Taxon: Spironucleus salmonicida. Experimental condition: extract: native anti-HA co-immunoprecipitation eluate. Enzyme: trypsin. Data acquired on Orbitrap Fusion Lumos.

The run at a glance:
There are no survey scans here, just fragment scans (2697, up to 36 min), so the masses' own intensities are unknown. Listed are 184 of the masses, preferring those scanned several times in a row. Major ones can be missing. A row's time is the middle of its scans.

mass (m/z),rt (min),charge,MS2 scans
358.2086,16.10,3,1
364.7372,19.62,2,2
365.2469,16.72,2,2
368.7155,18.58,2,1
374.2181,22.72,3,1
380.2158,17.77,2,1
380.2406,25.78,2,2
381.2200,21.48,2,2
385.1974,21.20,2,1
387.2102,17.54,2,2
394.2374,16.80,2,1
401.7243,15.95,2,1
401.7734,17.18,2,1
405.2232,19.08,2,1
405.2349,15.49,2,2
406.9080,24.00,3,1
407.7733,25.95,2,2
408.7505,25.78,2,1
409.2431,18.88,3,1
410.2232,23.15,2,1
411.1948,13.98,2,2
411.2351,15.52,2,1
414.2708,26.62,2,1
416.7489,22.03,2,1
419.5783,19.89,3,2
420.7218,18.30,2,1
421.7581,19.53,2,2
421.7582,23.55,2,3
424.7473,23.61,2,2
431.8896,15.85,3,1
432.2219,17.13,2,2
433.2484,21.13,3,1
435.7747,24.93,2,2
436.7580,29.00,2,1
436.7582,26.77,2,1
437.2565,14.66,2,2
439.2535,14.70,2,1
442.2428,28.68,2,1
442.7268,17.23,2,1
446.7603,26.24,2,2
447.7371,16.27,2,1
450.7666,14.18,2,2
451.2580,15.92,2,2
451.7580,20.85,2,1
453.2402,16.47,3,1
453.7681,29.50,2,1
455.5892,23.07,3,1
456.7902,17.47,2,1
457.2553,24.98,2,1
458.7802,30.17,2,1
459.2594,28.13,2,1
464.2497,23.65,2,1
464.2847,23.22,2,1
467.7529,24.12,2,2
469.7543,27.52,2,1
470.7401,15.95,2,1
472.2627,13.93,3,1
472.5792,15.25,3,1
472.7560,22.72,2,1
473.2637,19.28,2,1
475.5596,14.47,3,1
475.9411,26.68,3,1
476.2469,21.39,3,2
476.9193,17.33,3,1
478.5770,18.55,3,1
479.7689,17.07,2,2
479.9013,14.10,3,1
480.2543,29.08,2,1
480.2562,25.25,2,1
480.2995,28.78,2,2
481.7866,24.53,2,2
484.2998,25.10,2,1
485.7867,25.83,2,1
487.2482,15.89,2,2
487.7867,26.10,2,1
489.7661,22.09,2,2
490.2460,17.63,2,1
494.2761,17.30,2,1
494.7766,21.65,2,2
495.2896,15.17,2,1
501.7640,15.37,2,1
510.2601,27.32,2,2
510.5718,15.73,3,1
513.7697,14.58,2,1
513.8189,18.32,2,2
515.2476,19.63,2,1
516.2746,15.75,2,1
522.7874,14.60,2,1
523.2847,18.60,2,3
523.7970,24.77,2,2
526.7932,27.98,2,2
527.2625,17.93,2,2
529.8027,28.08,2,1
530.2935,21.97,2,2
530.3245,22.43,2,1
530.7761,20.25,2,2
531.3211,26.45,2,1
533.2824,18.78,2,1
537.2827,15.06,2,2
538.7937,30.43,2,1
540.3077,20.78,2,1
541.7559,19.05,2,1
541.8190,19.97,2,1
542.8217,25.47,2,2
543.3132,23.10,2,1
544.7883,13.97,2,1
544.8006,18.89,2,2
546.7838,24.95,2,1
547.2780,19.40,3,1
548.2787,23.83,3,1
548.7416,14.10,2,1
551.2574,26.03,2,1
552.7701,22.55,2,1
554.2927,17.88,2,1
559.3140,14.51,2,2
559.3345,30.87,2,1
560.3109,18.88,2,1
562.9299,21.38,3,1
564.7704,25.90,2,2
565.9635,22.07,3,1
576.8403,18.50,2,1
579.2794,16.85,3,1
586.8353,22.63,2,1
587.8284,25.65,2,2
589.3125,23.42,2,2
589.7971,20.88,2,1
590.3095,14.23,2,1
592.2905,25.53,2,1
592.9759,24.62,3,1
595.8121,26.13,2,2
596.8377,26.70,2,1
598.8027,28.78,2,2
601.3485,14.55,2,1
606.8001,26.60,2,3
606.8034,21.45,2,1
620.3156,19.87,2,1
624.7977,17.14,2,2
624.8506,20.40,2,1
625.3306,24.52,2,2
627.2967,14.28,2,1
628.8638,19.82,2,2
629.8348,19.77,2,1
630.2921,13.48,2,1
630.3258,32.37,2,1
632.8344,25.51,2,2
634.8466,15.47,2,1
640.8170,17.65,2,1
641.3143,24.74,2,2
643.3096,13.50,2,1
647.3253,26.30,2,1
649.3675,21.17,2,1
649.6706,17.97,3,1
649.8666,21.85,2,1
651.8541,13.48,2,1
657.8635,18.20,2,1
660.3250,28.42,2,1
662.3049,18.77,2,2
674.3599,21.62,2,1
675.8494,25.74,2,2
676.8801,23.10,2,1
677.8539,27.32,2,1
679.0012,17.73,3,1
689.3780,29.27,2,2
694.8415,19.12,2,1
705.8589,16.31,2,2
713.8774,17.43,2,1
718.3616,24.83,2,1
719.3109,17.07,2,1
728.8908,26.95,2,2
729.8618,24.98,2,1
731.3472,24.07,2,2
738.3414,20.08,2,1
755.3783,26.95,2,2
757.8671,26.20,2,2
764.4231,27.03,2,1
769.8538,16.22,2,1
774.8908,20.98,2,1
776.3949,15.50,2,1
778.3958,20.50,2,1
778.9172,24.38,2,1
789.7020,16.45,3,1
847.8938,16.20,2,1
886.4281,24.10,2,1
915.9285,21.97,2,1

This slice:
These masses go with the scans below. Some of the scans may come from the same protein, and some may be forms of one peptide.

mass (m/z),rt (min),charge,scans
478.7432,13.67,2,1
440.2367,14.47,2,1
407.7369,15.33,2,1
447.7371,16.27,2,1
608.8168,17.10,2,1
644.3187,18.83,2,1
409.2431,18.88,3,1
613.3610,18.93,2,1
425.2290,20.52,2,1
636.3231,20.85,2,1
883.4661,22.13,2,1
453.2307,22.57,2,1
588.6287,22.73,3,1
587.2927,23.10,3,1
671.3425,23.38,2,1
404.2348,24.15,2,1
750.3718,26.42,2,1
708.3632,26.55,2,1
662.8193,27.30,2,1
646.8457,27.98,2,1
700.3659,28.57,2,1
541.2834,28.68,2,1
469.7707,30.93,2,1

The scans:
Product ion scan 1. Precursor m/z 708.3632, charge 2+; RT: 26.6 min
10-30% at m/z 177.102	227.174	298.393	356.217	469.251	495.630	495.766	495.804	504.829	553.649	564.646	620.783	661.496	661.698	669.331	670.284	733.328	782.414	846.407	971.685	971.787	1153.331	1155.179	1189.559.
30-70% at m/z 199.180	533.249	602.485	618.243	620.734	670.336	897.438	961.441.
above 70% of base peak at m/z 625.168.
Identified fragments:
m/z 533.249: y4
m/z 733.328: y6
m/z 846.407: y7
m/z 961.441: y8
m/z 1189.559: y10
m/z 227.174: b2
m/z 356.217: b3
m/z 469.251: y4-CH4SO
m/z 669.331: y6-CH4SO
m/z 782.414: y7-CH4SO
m/z 897.438: y8-CH4SO
m/z 199.180: a2
Peptide call: LLEVDLAEPNM[+15.9949]R (confidence 99%)
Source protein: Uncharacterized protein (SS50377_16867, V6LG06)

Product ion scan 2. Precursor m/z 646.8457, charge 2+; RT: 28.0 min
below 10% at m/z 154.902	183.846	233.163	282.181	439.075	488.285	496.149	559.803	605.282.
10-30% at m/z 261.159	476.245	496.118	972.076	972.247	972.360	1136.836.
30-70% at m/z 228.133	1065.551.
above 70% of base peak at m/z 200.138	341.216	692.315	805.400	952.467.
Identified fragments:
m/z 476.245: y4
m/z 605.282: y5
m/z 692.315: y6
m/z 805.400: y7
m/z 952.467: y8
m/z 1065.551: y9
m/z 228.133: b2
m/z 341.216: b3
m/z 488.285: b4
m/z 200.138: a2
m/z 233.163: internal LF-CO
m/z 261.159: internal LF
Peptide call: NLLFISENSQK (confidence 99%)
Source protein: Uncharacterized protein (SS50377_18550, V6LDD1)

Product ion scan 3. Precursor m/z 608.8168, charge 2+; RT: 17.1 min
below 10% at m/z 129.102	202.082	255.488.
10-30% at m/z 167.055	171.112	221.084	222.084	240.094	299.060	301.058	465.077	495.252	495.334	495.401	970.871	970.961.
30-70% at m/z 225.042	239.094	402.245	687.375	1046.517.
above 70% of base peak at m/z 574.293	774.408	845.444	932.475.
Identified fragments:
m/z 402.245: y3
m/z 574.293: y5
m/z 687.375: y6
m/z 774.408: y7
m/z 845.444: y8
m/z 932.475: y9
m/z 1046.517: y10
m/z 171.112: b2
m/z 202.082: internal NS
Peptide call: VANSASIGDVQR (confidence 99%)
Source protein: Coatomer gamma subunit (SS50377_16148, V6LTG3)

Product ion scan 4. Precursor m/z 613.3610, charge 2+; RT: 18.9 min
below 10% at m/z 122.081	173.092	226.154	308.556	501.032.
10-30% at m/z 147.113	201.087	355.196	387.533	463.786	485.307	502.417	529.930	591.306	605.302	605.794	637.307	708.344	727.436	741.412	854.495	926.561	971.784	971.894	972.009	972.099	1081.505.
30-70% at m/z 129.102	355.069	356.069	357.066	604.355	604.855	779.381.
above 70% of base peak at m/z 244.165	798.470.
Identified fragments:
m/z 147.113: y1
m/z 244.165: y2
m/z 485.307: y4
m/z 727.436: y6
m/z 798.470: y7
m/z 926.561: y8
m/z 463.786: y8++
m/z 201.087: b2
m/z 741.412: b7
m/z 854.495: b8
m/z 129.102: y1-H2O
m/z 226.154: y2-H2O
m/z 355.196: y3-NH3
m/z 173.092: a2
m/z 604.355: prec-H2O++
m/z 604.855: prec-H2O++ isotope
Peptide call: EAVKAEIIQPK (confidence 99%)
Source protein: Uncharacterized protein (SS50377_14804, V6LWQ7)
Looks chimeric with: RFFADAASSQK (2+, m/z 614.31): y6 591.306, b5 637.307, b6 708.344, b7 779.381, b10 1081.505

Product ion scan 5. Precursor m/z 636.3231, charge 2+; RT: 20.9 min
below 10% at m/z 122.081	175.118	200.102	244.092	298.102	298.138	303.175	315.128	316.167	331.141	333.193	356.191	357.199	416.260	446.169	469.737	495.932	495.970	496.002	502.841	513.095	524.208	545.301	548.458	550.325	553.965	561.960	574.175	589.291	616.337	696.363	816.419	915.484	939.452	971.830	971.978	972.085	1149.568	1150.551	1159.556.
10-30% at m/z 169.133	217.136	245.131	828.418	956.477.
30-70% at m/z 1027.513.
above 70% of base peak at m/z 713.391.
Identified fragments:
m/z 175.118: y1
m/z 303.175: y2
m/z 416.260: y3
m/z 545.301: y4
m/z 616.337: y5
m/z 713.391: y6
m/z 357.199: y6++
m/z 828.418: y7
m/z 956.477: y8
m/z 1027.513: y9
m/z 245.131: b2
m/z 316.167: b3
m/z 696.363: y6-NH3
m/z 939.452: y8-NH3
m/z 469.737: y8-H2O++
m/z 217.136: a2
m/z 200.102: internal AQ
m/z 244.092: internal QD
m/z 298.138: internal PAE
m/z 315.128: internal AQD
m/z 331.141: internal MAQ
m/z 446.169: internal MAQD
Peptide call: LMAQDPAELQR (confidence 99%)
Source protein: Uncharacterized protein (SS50377_16867, V6LG06)

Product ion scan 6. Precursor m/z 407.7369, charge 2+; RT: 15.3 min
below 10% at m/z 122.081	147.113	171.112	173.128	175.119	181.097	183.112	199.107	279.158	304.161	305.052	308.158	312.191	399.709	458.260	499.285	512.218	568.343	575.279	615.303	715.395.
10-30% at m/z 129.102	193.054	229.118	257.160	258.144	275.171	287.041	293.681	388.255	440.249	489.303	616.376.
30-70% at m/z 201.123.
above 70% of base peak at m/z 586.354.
Identified fragments:
m/z 147.113: y1
m/z 275.171: y2
m/z 388.255: y3
m/z 489.303: y4
m/z 586.354: y5
m/z 293.681: y5++
m/z 715.395: y6
m/z 229.118: b2
m/z 129.102: y1-H2O
m/z 257.160: y2-H2O
m/z 258.144: y2-NH3
m/z 568.343: y5-H2O
m/z 308.158: b3-H2O
m/z 201.123: a2
m/z 171.112: internal PT-CO
m/z 181.097: internal PT-H2O
m/z 199.107: internal PT
m/z 312.191: internal PTI
m/z 440.249: internal PTIQ
Peptide call: VEPTIQK (confidence 99%)
Source protein: Uncharacterized protein (SS50377_18550, V6LDD1)

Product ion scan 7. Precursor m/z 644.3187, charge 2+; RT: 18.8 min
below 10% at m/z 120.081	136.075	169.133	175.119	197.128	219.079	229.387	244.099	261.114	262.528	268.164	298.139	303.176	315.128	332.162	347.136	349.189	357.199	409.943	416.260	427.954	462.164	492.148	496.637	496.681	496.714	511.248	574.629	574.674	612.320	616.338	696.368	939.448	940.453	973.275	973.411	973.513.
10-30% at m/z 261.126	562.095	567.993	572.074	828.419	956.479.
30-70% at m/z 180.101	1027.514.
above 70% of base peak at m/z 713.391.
Relative to scan 5, this peptide measures about 15.99 Da heavier. The peaks in common include scan 5's y2, y3, y5, y6, y6++, y7, y8 and y9. Moved by the same mass: that scan's b2 to 261.126, b3 to 332.162.
Identified fragments:
m/z 175.119: y1
m/z 303.176: y2
m/z 416.260: y3
m/z 616.338: y5
m/z 713.391: y6
m/z 357.199: y6++
m/z 828.419: y7
m/z 956.479: y8
m/z 1027.514: y9
m/z 261.126: b2
m/z 332.162: b3
m/z 696.368: y6-NH3
m/z 939.448: y8-NH3
m/z 197.128: b2-CH4SO
m/z 268.164: b3-CH4SO
m/z 511.248: b5-CH4SO
m/z 612.320: prec-CH4SO++
m/z 219.079: internal M[+15.9949]A
m/z 298.139: internal PAE
m/z 315.128: internal AQD
m/z 347.136: internal M[+15.9949]AQ
m/z 462.164: internal M[+15.9949]AQD
Peptide call: LM[+15.9949]AQDPAELQR (confidence 99%)
Source protein: Uncharacterized protein (SS50377_16867, V6LG06)

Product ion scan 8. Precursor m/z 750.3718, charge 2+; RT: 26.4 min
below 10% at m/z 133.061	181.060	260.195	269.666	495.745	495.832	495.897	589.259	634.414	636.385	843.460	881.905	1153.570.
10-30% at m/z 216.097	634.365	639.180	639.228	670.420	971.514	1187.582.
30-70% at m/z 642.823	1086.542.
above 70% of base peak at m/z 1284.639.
Identified fragments:
m/z 260.195: y2
m/z 843.460: y7
m/z 971.514: y8
m/z 1086.542: y9
m/z 1187.582: y10
m/z 1284.639: y11
m/z 642.823: y11++
m/z 216.097: b2
m/z 589.259: internal PTDQF
Peptide call: SQPTDQFYSSVLK (confidence 99%)
Source protein: Coatomer gamma subunit (SS50377_16148, V6LTG3)

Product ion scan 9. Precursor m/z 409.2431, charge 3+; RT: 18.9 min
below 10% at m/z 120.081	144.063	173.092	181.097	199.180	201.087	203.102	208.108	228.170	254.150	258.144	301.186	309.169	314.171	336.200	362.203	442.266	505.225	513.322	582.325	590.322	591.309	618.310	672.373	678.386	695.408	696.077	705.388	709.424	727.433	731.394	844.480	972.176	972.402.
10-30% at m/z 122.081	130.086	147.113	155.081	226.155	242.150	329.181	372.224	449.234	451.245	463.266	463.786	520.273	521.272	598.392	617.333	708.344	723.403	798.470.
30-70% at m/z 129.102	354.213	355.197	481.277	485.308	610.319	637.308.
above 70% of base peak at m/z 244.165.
The same neutral mass as scan 4, at another charge and at about the same time. Shared peaks include scan 4's b2, y1, y2, y4, y6, y7 and y8++.
Identified fragments:
m/z 147.113: y1
m/z 244.165: y2
m/z 372.224: y3
m/z 485.308: y4
m/z 598.392: y5
m/z 727.433: y6
m/z 798.470: y7
m/z 463.786: y8++
m/z 513.322: y9++
m/z 201.087: b2
m/z 129.102: y1-H2O
m/z 130.086: y1-NH3
m/z 226.155: y2-H2O
m/z 354.213: y3-H2O
m/z 355.197: y3-NH3
m/z 709.424: y6-H2O
m/z 481.277: b5-H2O
m/z 610.319: b6-H2O
m/z 723.403: b7-H2O
m/z 362.203: b7-H2O++
m/z 173.092: a2
m/z 228.170: internal VK
m/z 242.150: internal IQ
m/z 314.171: internal AEI
m/z 329.181: internal KAE
m/z 442.266: internal KAEI
Peptide call: EAVKAEIIQPK (confidence 99%)
Source protein: Uncharacterized protein (SS50377_14804, V6LWQ7)
Looks chimeric with: RFFADAASSQK (3+, m/z 409.88): y4 449.234, b3 451.245, y5 520.273, y6 591.309, b5 637.308, b6 708.344

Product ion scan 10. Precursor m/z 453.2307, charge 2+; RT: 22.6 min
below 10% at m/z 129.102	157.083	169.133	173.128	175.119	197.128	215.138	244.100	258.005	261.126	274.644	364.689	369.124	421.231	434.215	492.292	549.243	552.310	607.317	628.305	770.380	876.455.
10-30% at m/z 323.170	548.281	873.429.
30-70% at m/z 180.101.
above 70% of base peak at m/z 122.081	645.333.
Identified fragments:
m/z 175.119: y1
m/z 548.281: y4
m/z 274.644: y4++
m/z 645.333: y5
m/z 323.170: y5++
m/z 261.126: b2
m/z 628.305: y5-NH3
m/z 197.128: b2-CH4SO
m/z 421.231: prec-CH4SO++
Peptide call: IM[+15.9949]PPFER (confidence 65%)
Source protein: Uncharacterized protein (SS50377_14804, V6LWQ7), if the peptide is right

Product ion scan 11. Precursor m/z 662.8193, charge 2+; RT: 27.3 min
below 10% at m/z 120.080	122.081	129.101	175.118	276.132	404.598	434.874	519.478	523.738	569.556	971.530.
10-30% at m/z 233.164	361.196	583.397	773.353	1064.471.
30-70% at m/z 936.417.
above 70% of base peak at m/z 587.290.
Identified fragments:
m/z 175.118: y1
m/z 361.196: y2
m/z 587.290: y4
m/z 773.353: y6
m/z 936.417: y7
m/z 1064.471: y8
m/z 523.738: y8-H2O++
m/z 233.164: a2
m/z 276.132: internal FQ
m/z 120.080: immonium F
Peptide call: IFQYADPEWR (confidence 99%)
Source protein: Uncharacterized protein (SS50377_18550, V6LDD1)

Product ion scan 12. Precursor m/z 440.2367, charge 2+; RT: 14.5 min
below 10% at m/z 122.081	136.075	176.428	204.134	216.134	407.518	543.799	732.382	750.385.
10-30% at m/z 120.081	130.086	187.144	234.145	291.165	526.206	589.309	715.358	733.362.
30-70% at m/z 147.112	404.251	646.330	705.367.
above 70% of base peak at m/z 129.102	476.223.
Identified fragments:
m/z 147.112: y1
m/z 234.145: y2
m/z 291.165: y3
m/z 404.251: y4
m/z 476.223: b4
m/z 589.309: b5
m/z 646.330: b6
m/z 733.362: b7
m/z 129.102: y1-H2O
m/z 130.086: y1-NH3
m/z 216.134: y2-H2O
m/z 715.358: b7-H2O
m/z 705.367: a7
m/z 120.081: immonium F
Peptide call: FRGDIGSK (confidence 99%)
Source protein: Uncharacterized protein (SS50377_14804, V6LWQ7)

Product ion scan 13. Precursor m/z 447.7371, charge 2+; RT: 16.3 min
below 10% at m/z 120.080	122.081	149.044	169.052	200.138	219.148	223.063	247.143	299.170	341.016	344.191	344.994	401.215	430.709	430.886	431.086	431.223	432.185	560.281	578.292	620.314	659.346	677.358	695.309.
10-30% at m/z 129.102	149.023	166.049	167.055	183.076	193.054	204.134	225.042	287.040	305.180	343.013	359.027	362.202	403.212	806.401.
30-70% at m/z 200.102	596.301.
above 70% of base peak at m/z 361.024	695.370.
Identified fragments:
m/z 204.134: y2
m/z 305.180: y3
m/z 362.202: y4
m/z 596.301: y6
m/z 695.370: y7
m/z 200.102: b2
m/z 299.170: b3
m/z 129.102: y1-H2O
m/z 344.191: y4-H2O
m/z 431.223: y5-H2O
m/z 578.292: y6-H2O
m/z 677.358: y7-H2O
m/z 806.401: y8-NH3
m/z 403.212: y8-H2O++
m/z 183.076: b2-NH3
m/z 219.148: internal VF-CO
m/z 247.143: internal VF
m/z 120.080: immonium F
Peptide call: AQVFSGTGK (confidence 99%)
Source protein: CHY zinc finger domain-containing protein (SS50377_22932, A0A9P8LVX6)

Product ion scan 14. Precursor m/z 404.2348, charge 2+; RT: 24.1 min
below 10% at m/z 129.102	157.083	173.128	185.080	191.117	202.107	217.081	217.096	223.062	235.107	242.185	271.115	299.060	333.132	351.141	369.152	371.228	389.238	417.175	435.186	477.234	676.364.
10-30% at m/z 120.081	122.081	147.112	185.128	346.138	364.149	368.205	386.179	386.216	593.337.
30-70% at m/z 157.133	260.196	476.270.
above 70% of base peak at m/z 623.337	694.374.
Identified fragments:
m/z 147.112: y1
m/z 260.196: y2
m/z 389.238: y3
m/z 476.270: y4
m/z 623.337: y5
m/z 694.374: y6
m/z 185.128: b2
m/z 129.102: y1-H2O
m/z 242.185: y2-H2O
m/z 371.228: y3-H2O
m/z 676.364: y6-H2O
m/z 157.133: a2
m/z 217.081: internal SE
m/z 217.096: internal FS-H2O
m/z 235.107: internal FS
m/z 346.138: internal FSE-H2O
m/z 364.149: internal FSE
m/z 435.186: internal AFSE
m/z 477.234: internal FSEL
m/z 120.081: immonium F
Peptide call: IAFSELK (confidence 98%)
Source protein: Uncharacterized protein (SS50377_14804, V6LWQ7)

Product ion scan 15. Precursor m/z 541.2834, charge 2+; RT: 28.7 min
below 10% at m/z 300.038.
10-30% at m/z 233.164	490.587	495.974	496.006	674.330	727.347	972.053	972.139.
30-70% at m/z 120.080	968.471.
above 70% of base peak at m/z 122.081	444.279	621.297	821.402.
Identified fragments:
m/z 444.279: y4
m/z 674.330: y6
m/z 821.402: y7
m/z 968.471: y8
m/z 233.164: a2
m/z 120.080: immonium F
Peptide call: IFFDDPSLK (confidence 90%)
Source protein: Uncharacterized protein (SS50377_18550, V6LDD1)

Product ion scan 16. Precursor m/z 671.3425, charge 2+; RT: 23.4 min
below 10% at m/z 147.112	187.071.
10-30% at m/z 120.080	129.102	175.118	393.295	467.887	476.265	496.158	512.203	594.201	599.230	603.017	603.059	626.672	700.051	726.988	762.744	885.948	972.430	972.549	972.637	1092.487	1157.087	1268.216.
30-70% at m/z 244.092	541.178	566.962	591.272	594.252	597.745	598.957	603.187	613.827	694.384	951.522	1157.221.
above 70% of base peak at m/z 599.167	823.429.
Identified fragments:
m/z 175.118: y1
m/z 694.384: y6
m/z 823.429: y7
m/z 951.522: y8
m/z 476.265: y8++
m/z 613.827: y11++
m/z 187.071: b2
m/z 244.092: b3
m/z 120.080: immonium F
Peptide call: DAGFKEAYATLR (confidence 99%)
Source protein: Uncharacterized protein (SS50377_16867, V6LG06)

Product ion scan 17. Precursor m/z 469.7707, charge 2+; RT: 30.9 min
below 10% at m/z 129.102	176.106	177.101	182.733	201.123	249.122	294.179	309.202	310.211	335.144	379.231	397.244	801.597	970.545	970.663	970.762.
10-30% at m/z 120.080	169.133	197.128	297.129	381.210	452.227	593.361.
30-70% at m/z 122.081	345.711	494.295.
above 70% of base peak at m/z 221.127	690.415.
Identified fragments:
m/z 294.179: y2
m/z 381.210: y3
m/z 494.295: y4
m/z 593.361: y5
m/z 690.415: y6
m/z 345.711: y6++
m/z 249.122: b2
m/z 129.102: y1-H2O
m/z 221.127: a2
m/z 169.133: internal PV-CO
m/z 197.128: internal PV
m/z 201.123: internal LS
m/z 310.211: internal PVL
m/z 397.244: internal PVLS
m/z 120.080: immonium F
Peptide call: TFPVLSFK (confidence 99%)
Source protein: Uncharacterized protein (SS50377_18550, V6LDD1)

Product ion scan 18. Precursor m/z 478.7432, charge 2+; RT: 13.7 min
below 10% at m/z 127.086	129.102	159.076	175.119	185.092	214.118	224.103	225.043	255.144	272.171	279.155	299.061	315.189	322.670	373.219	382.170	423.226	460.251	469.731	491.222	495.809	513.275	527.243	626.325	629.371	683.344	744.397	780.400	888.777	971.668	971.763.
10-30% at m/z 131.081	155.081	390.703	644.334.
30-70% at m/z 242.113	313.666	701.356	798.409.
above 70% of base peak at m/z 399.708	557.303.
Identified fragments:
m/z 175.119: y1
m/z 272.171: y2
m/z 373.219: y3
m/z 460.251: y4
m/z 557.303: y5
m/z 279.155: y5++
m/z 644.334: y6
m/z 322.670: y6++
m/z 701.356: y7
m/z 798.409: y8
m/z 399.708: y8++
m/z 159.076: b2
m/z 255.144: y2-NH3
m/z 626.325: y6-H2O
m/z 313.666: y6-H2O++
m/z 683.344: y7-H2O
m/z 780.400: y8-H2O
m/z 390.703: y8-H2O++
m/z 382.170: b5-H2O
m/z 131.081: a2
m/z 127.086: internal PG-CO
m/z 155.081: internal PG
m/z 185.092: internal SP
m/z 224.103: internal PGS-H2O
m/z 242.113: internal PGS
m/z 527.243: internal PGSPST
Peptide call: SAPGSPSTPR (confidence 99%)
Source protein: Uncharacterized protein (SS50377_16867, V6LG06)

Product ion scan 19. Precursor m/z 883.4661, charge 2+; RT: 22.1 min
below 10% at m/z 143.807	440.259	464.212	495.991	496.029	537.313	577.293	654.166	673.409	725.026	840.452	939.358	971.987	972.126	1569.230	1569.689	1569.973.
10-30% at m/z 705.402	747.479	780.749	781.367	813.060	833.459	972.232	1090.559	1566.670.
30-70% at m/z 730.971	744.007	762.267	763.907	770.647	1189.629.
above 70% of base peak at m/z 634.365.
Identified fragments:
m/z 440.259: y4
m/z 537.313: y5
m/z 634.365: y6
m/z 705.402: y7
m/z 833.459: y8
m/z 1090.559: y10
m/z 1189.629: y11
m/z 464.212: b4
m/z 577.293: b5
Peptide call: TYQALVEQQAPPPPAR (confidence 99%)
Source protein: Uncharacterized protein (SS50377_16867, V6LG06)

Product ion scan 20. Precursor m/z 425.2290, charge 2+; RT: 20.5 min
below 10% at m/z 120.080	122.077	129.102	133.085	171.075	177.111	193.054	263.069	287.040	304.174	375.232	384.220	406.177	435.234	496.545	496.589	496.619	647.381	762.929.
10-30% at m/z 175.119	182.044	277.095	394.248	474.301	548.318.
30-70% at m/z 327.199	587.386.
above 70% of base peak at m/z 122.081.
Identified fragments:
m/z 175.119: y1
m/z 375.232: y3
m/z 474.301: y4
m/z 587.386: y5
m/z 263.069: b2
Peptide call: DM[+15.9949]LVLSR (confidence 85%)
Source protein: CHY zinc finger domain-containing protein (SS50377_22932, A0A9P8LVX6)

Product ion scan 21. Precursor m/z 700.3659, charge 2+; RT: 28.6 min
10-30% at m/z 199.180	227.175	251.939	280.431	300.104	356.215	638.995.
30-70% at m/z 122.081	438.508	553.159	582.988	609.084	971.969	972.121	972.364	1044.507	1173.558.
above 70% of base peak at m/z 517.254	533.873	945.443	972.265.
Against scan 1, the neutral mass is about 15.99 Da lighter. The peaks in common include scan 1's b2 and b3. Shifted by that mass: that scan's y4 to 517.254, y8 to 945.443, y10 to 1173.558.
Identified fragments:
m/z 517.254: y4
m/z 945.443: y8
m/z 1044.507: y9
m/z 1173.558: y10
m/z 227.175: b2
m/z 356.215: b3
m/z 199.180: a2
Peptide call: LLEVDLAEPNMR (confidence 90%)
Source protein: Uncharacterized protein (SS50377_16867, V6LG06)

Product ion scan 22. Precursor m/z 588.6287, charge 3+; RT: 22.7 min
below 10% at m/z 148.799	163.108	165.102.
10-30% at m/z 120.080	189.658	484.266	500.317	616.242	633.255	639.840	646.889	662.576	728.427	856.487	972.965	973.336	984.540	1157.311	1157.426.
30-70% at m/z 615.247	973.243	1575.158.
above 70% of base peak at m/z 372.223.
Identified fragments:
m/z 372.223: y3
m/z 500.317: y4
m/z 728.427: y6
m/z 856.487: y7
m/z 984.540: y8
m/z 639.840: y10++
m/z 633.255: b5
m/z 484.266: y8-NH3++
m/z 615.247: b5-H2O
m/z 616.242: b5-NH3
m/z 120.080: immonium F
Peptide call: QNENFFQQDIKPQK (confidence 99%)
Source protein: Uncharacterized protein (SS50377_14804, V6LWQ7)

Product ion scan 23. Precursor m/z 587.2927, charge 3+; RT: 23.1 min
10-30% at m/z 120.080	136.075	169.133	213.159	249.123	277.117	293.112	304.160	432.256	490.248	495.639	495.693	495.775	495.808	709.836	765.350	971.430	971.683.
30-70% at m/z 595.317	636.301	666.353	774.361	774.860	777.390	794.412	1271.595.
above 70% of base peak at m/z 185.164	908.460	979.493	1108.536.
Identified fragments:
m/z 304.160: y2
m/z 432.256: y3
m/z 595.317: y4
m/z 666.353: y5
m/z 794.412: y6
m/z 908.460: y7
m/z 979.493: y8
m/z 490.248: y8++
m/z 1108.536: y9
m/z 1271.595: y10
m/z 636.301: y10++
m/z 709.836: y11++
m/z 774.361: y12++
m/z 213.159: b2
m/z 777.390: y6-NH3
m/z 765.350: y12-H2O++
m/z 185.164: a2
m/z 249.123: internal EF-CO
m/z 277.117: internal EF
m/z 293.112: internal YE
m/z 120.080: immonium F
m/z 136.075: immonium Y
m/z 774.860: y12++ isotope
Peptide call: IVEFYEANQAYKER (confidence 99%)
Source protein: Uncharacterized protein (SS50377_16867, V6LG06)

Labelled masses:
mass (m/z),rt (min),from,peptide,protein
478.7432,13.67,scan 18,SAPGSPSTPR,Uncharacterized protein (V6LG06)
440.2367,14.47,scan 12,FRGDIGSK,Uncharacterized protein (V6LWQ7)
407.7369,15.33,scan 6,VEPTIQK,Uncharacterized protein (V6LDD1)
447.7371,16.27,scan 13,AQVFSGTGK,CHY zinc finger domain-containing protein (A0A9P8LVX6)
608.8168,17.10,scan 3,VANSASIGDVQR,Coatomer gamma subunit (V6LTG3)
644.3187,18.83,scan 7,LM[+15.9949]AQDPAELQR,Uncharacterized protein (V6LG06)
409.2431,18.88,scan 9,EAVKAEIIQPK,Uncharacterized protein (V6LWQ7)
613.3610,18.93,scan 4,EAVKAEIIQPK,Uncharacterized protein (V6LWQ7)
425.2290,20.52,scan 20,DM[+15.9949]LVLSR,CHY zinc finger domain-containing protein (A0A9P8LVX6)
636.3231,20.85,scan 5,LMAQDPAELQR,Uncharacterized protein (V6LG06)
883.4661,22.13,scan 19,TYQALVEQQAPPPPAR,Uncharacterized protein (V6LG06)
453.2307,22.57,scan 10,IM[+15.9949]PPFER (uncertain),"Uncharacterized protein (V6LWQ7), if the peptide is right"
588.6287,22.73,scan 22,QNENFFQQDIKPQK,Uncharacterized protein (V6LWQ7)
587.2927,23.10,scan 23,IVEFYEANQAYKER,Uncharacterized protein (V6LG06)
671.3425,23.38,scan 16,DAGFKEAYATLR,Uncharacterized protein (V6LG06)
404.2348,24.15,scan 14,IAFSELK,Uncharacterized protein (V6LWQ7)
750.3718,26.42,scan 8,SQPTDQFYSSVLK,Coatomer gamma subunit (V6LTG3)
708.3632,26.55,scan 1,LLEVDLAEPNM[+15.9949]R,Uncharacterized protein (V6LG06)
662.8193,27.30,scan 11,IFQYADPEWR,Uncharacterized protein (V6LDD1)
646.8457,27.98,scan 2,NLLFISENSQK,Uncharacterized protein (V6LDD1)
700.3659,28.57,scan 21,LLEVDLAEPNMR,Uncharacterized protein (V6LG06)
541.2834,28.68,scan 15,IFFDDPSLK,Uncharacterized protein (V6LDD1)
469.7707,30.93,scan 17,TFPVLSFK,Uncharacterized protein (V6LDD1)

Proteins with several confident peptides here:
- Scans 1, 5, 7, 16, 18, 19, 21 and 23: 6 peptides of Uncharacterized protein (SS50377_16867, V6LG06). These scans cover residues 269-282, 310-320, 482-491, 520-531, 627-642 and 665-676 of its 916 residues.
- Scans 2, 6, 11, 15 and 17: 5 peptides of Uncharacterized protein (SS50377_18550, V6LDD1). These scans cover residues 74-80, 101-109, 169-176, 183-192 and 473-483 of its 867 residues.
- Scans 3 and 8: 2 peptides of Coatomer gamma subunit (SS50377_16148, V6LTG3). These scans cover residues 101-112 and 445-457 of its 751 residues.
- Scans 4, 9, 12, 14 and 22: 4 peptides of Uncharacterized protein (SS50377_14804, V6LWQ7). These scans cover residues 147-160, 598-605, 610-620 and 1000-1006 of its 1078 residues. Scan 10 may belong here too.
- Scans 13 and 20: 2 peptides of CHY zinc finger domain-containing protein (SS50377_22932, A0A9P8LVX6). These scans cover residues 293-299 and 746-754 of its 881 residues.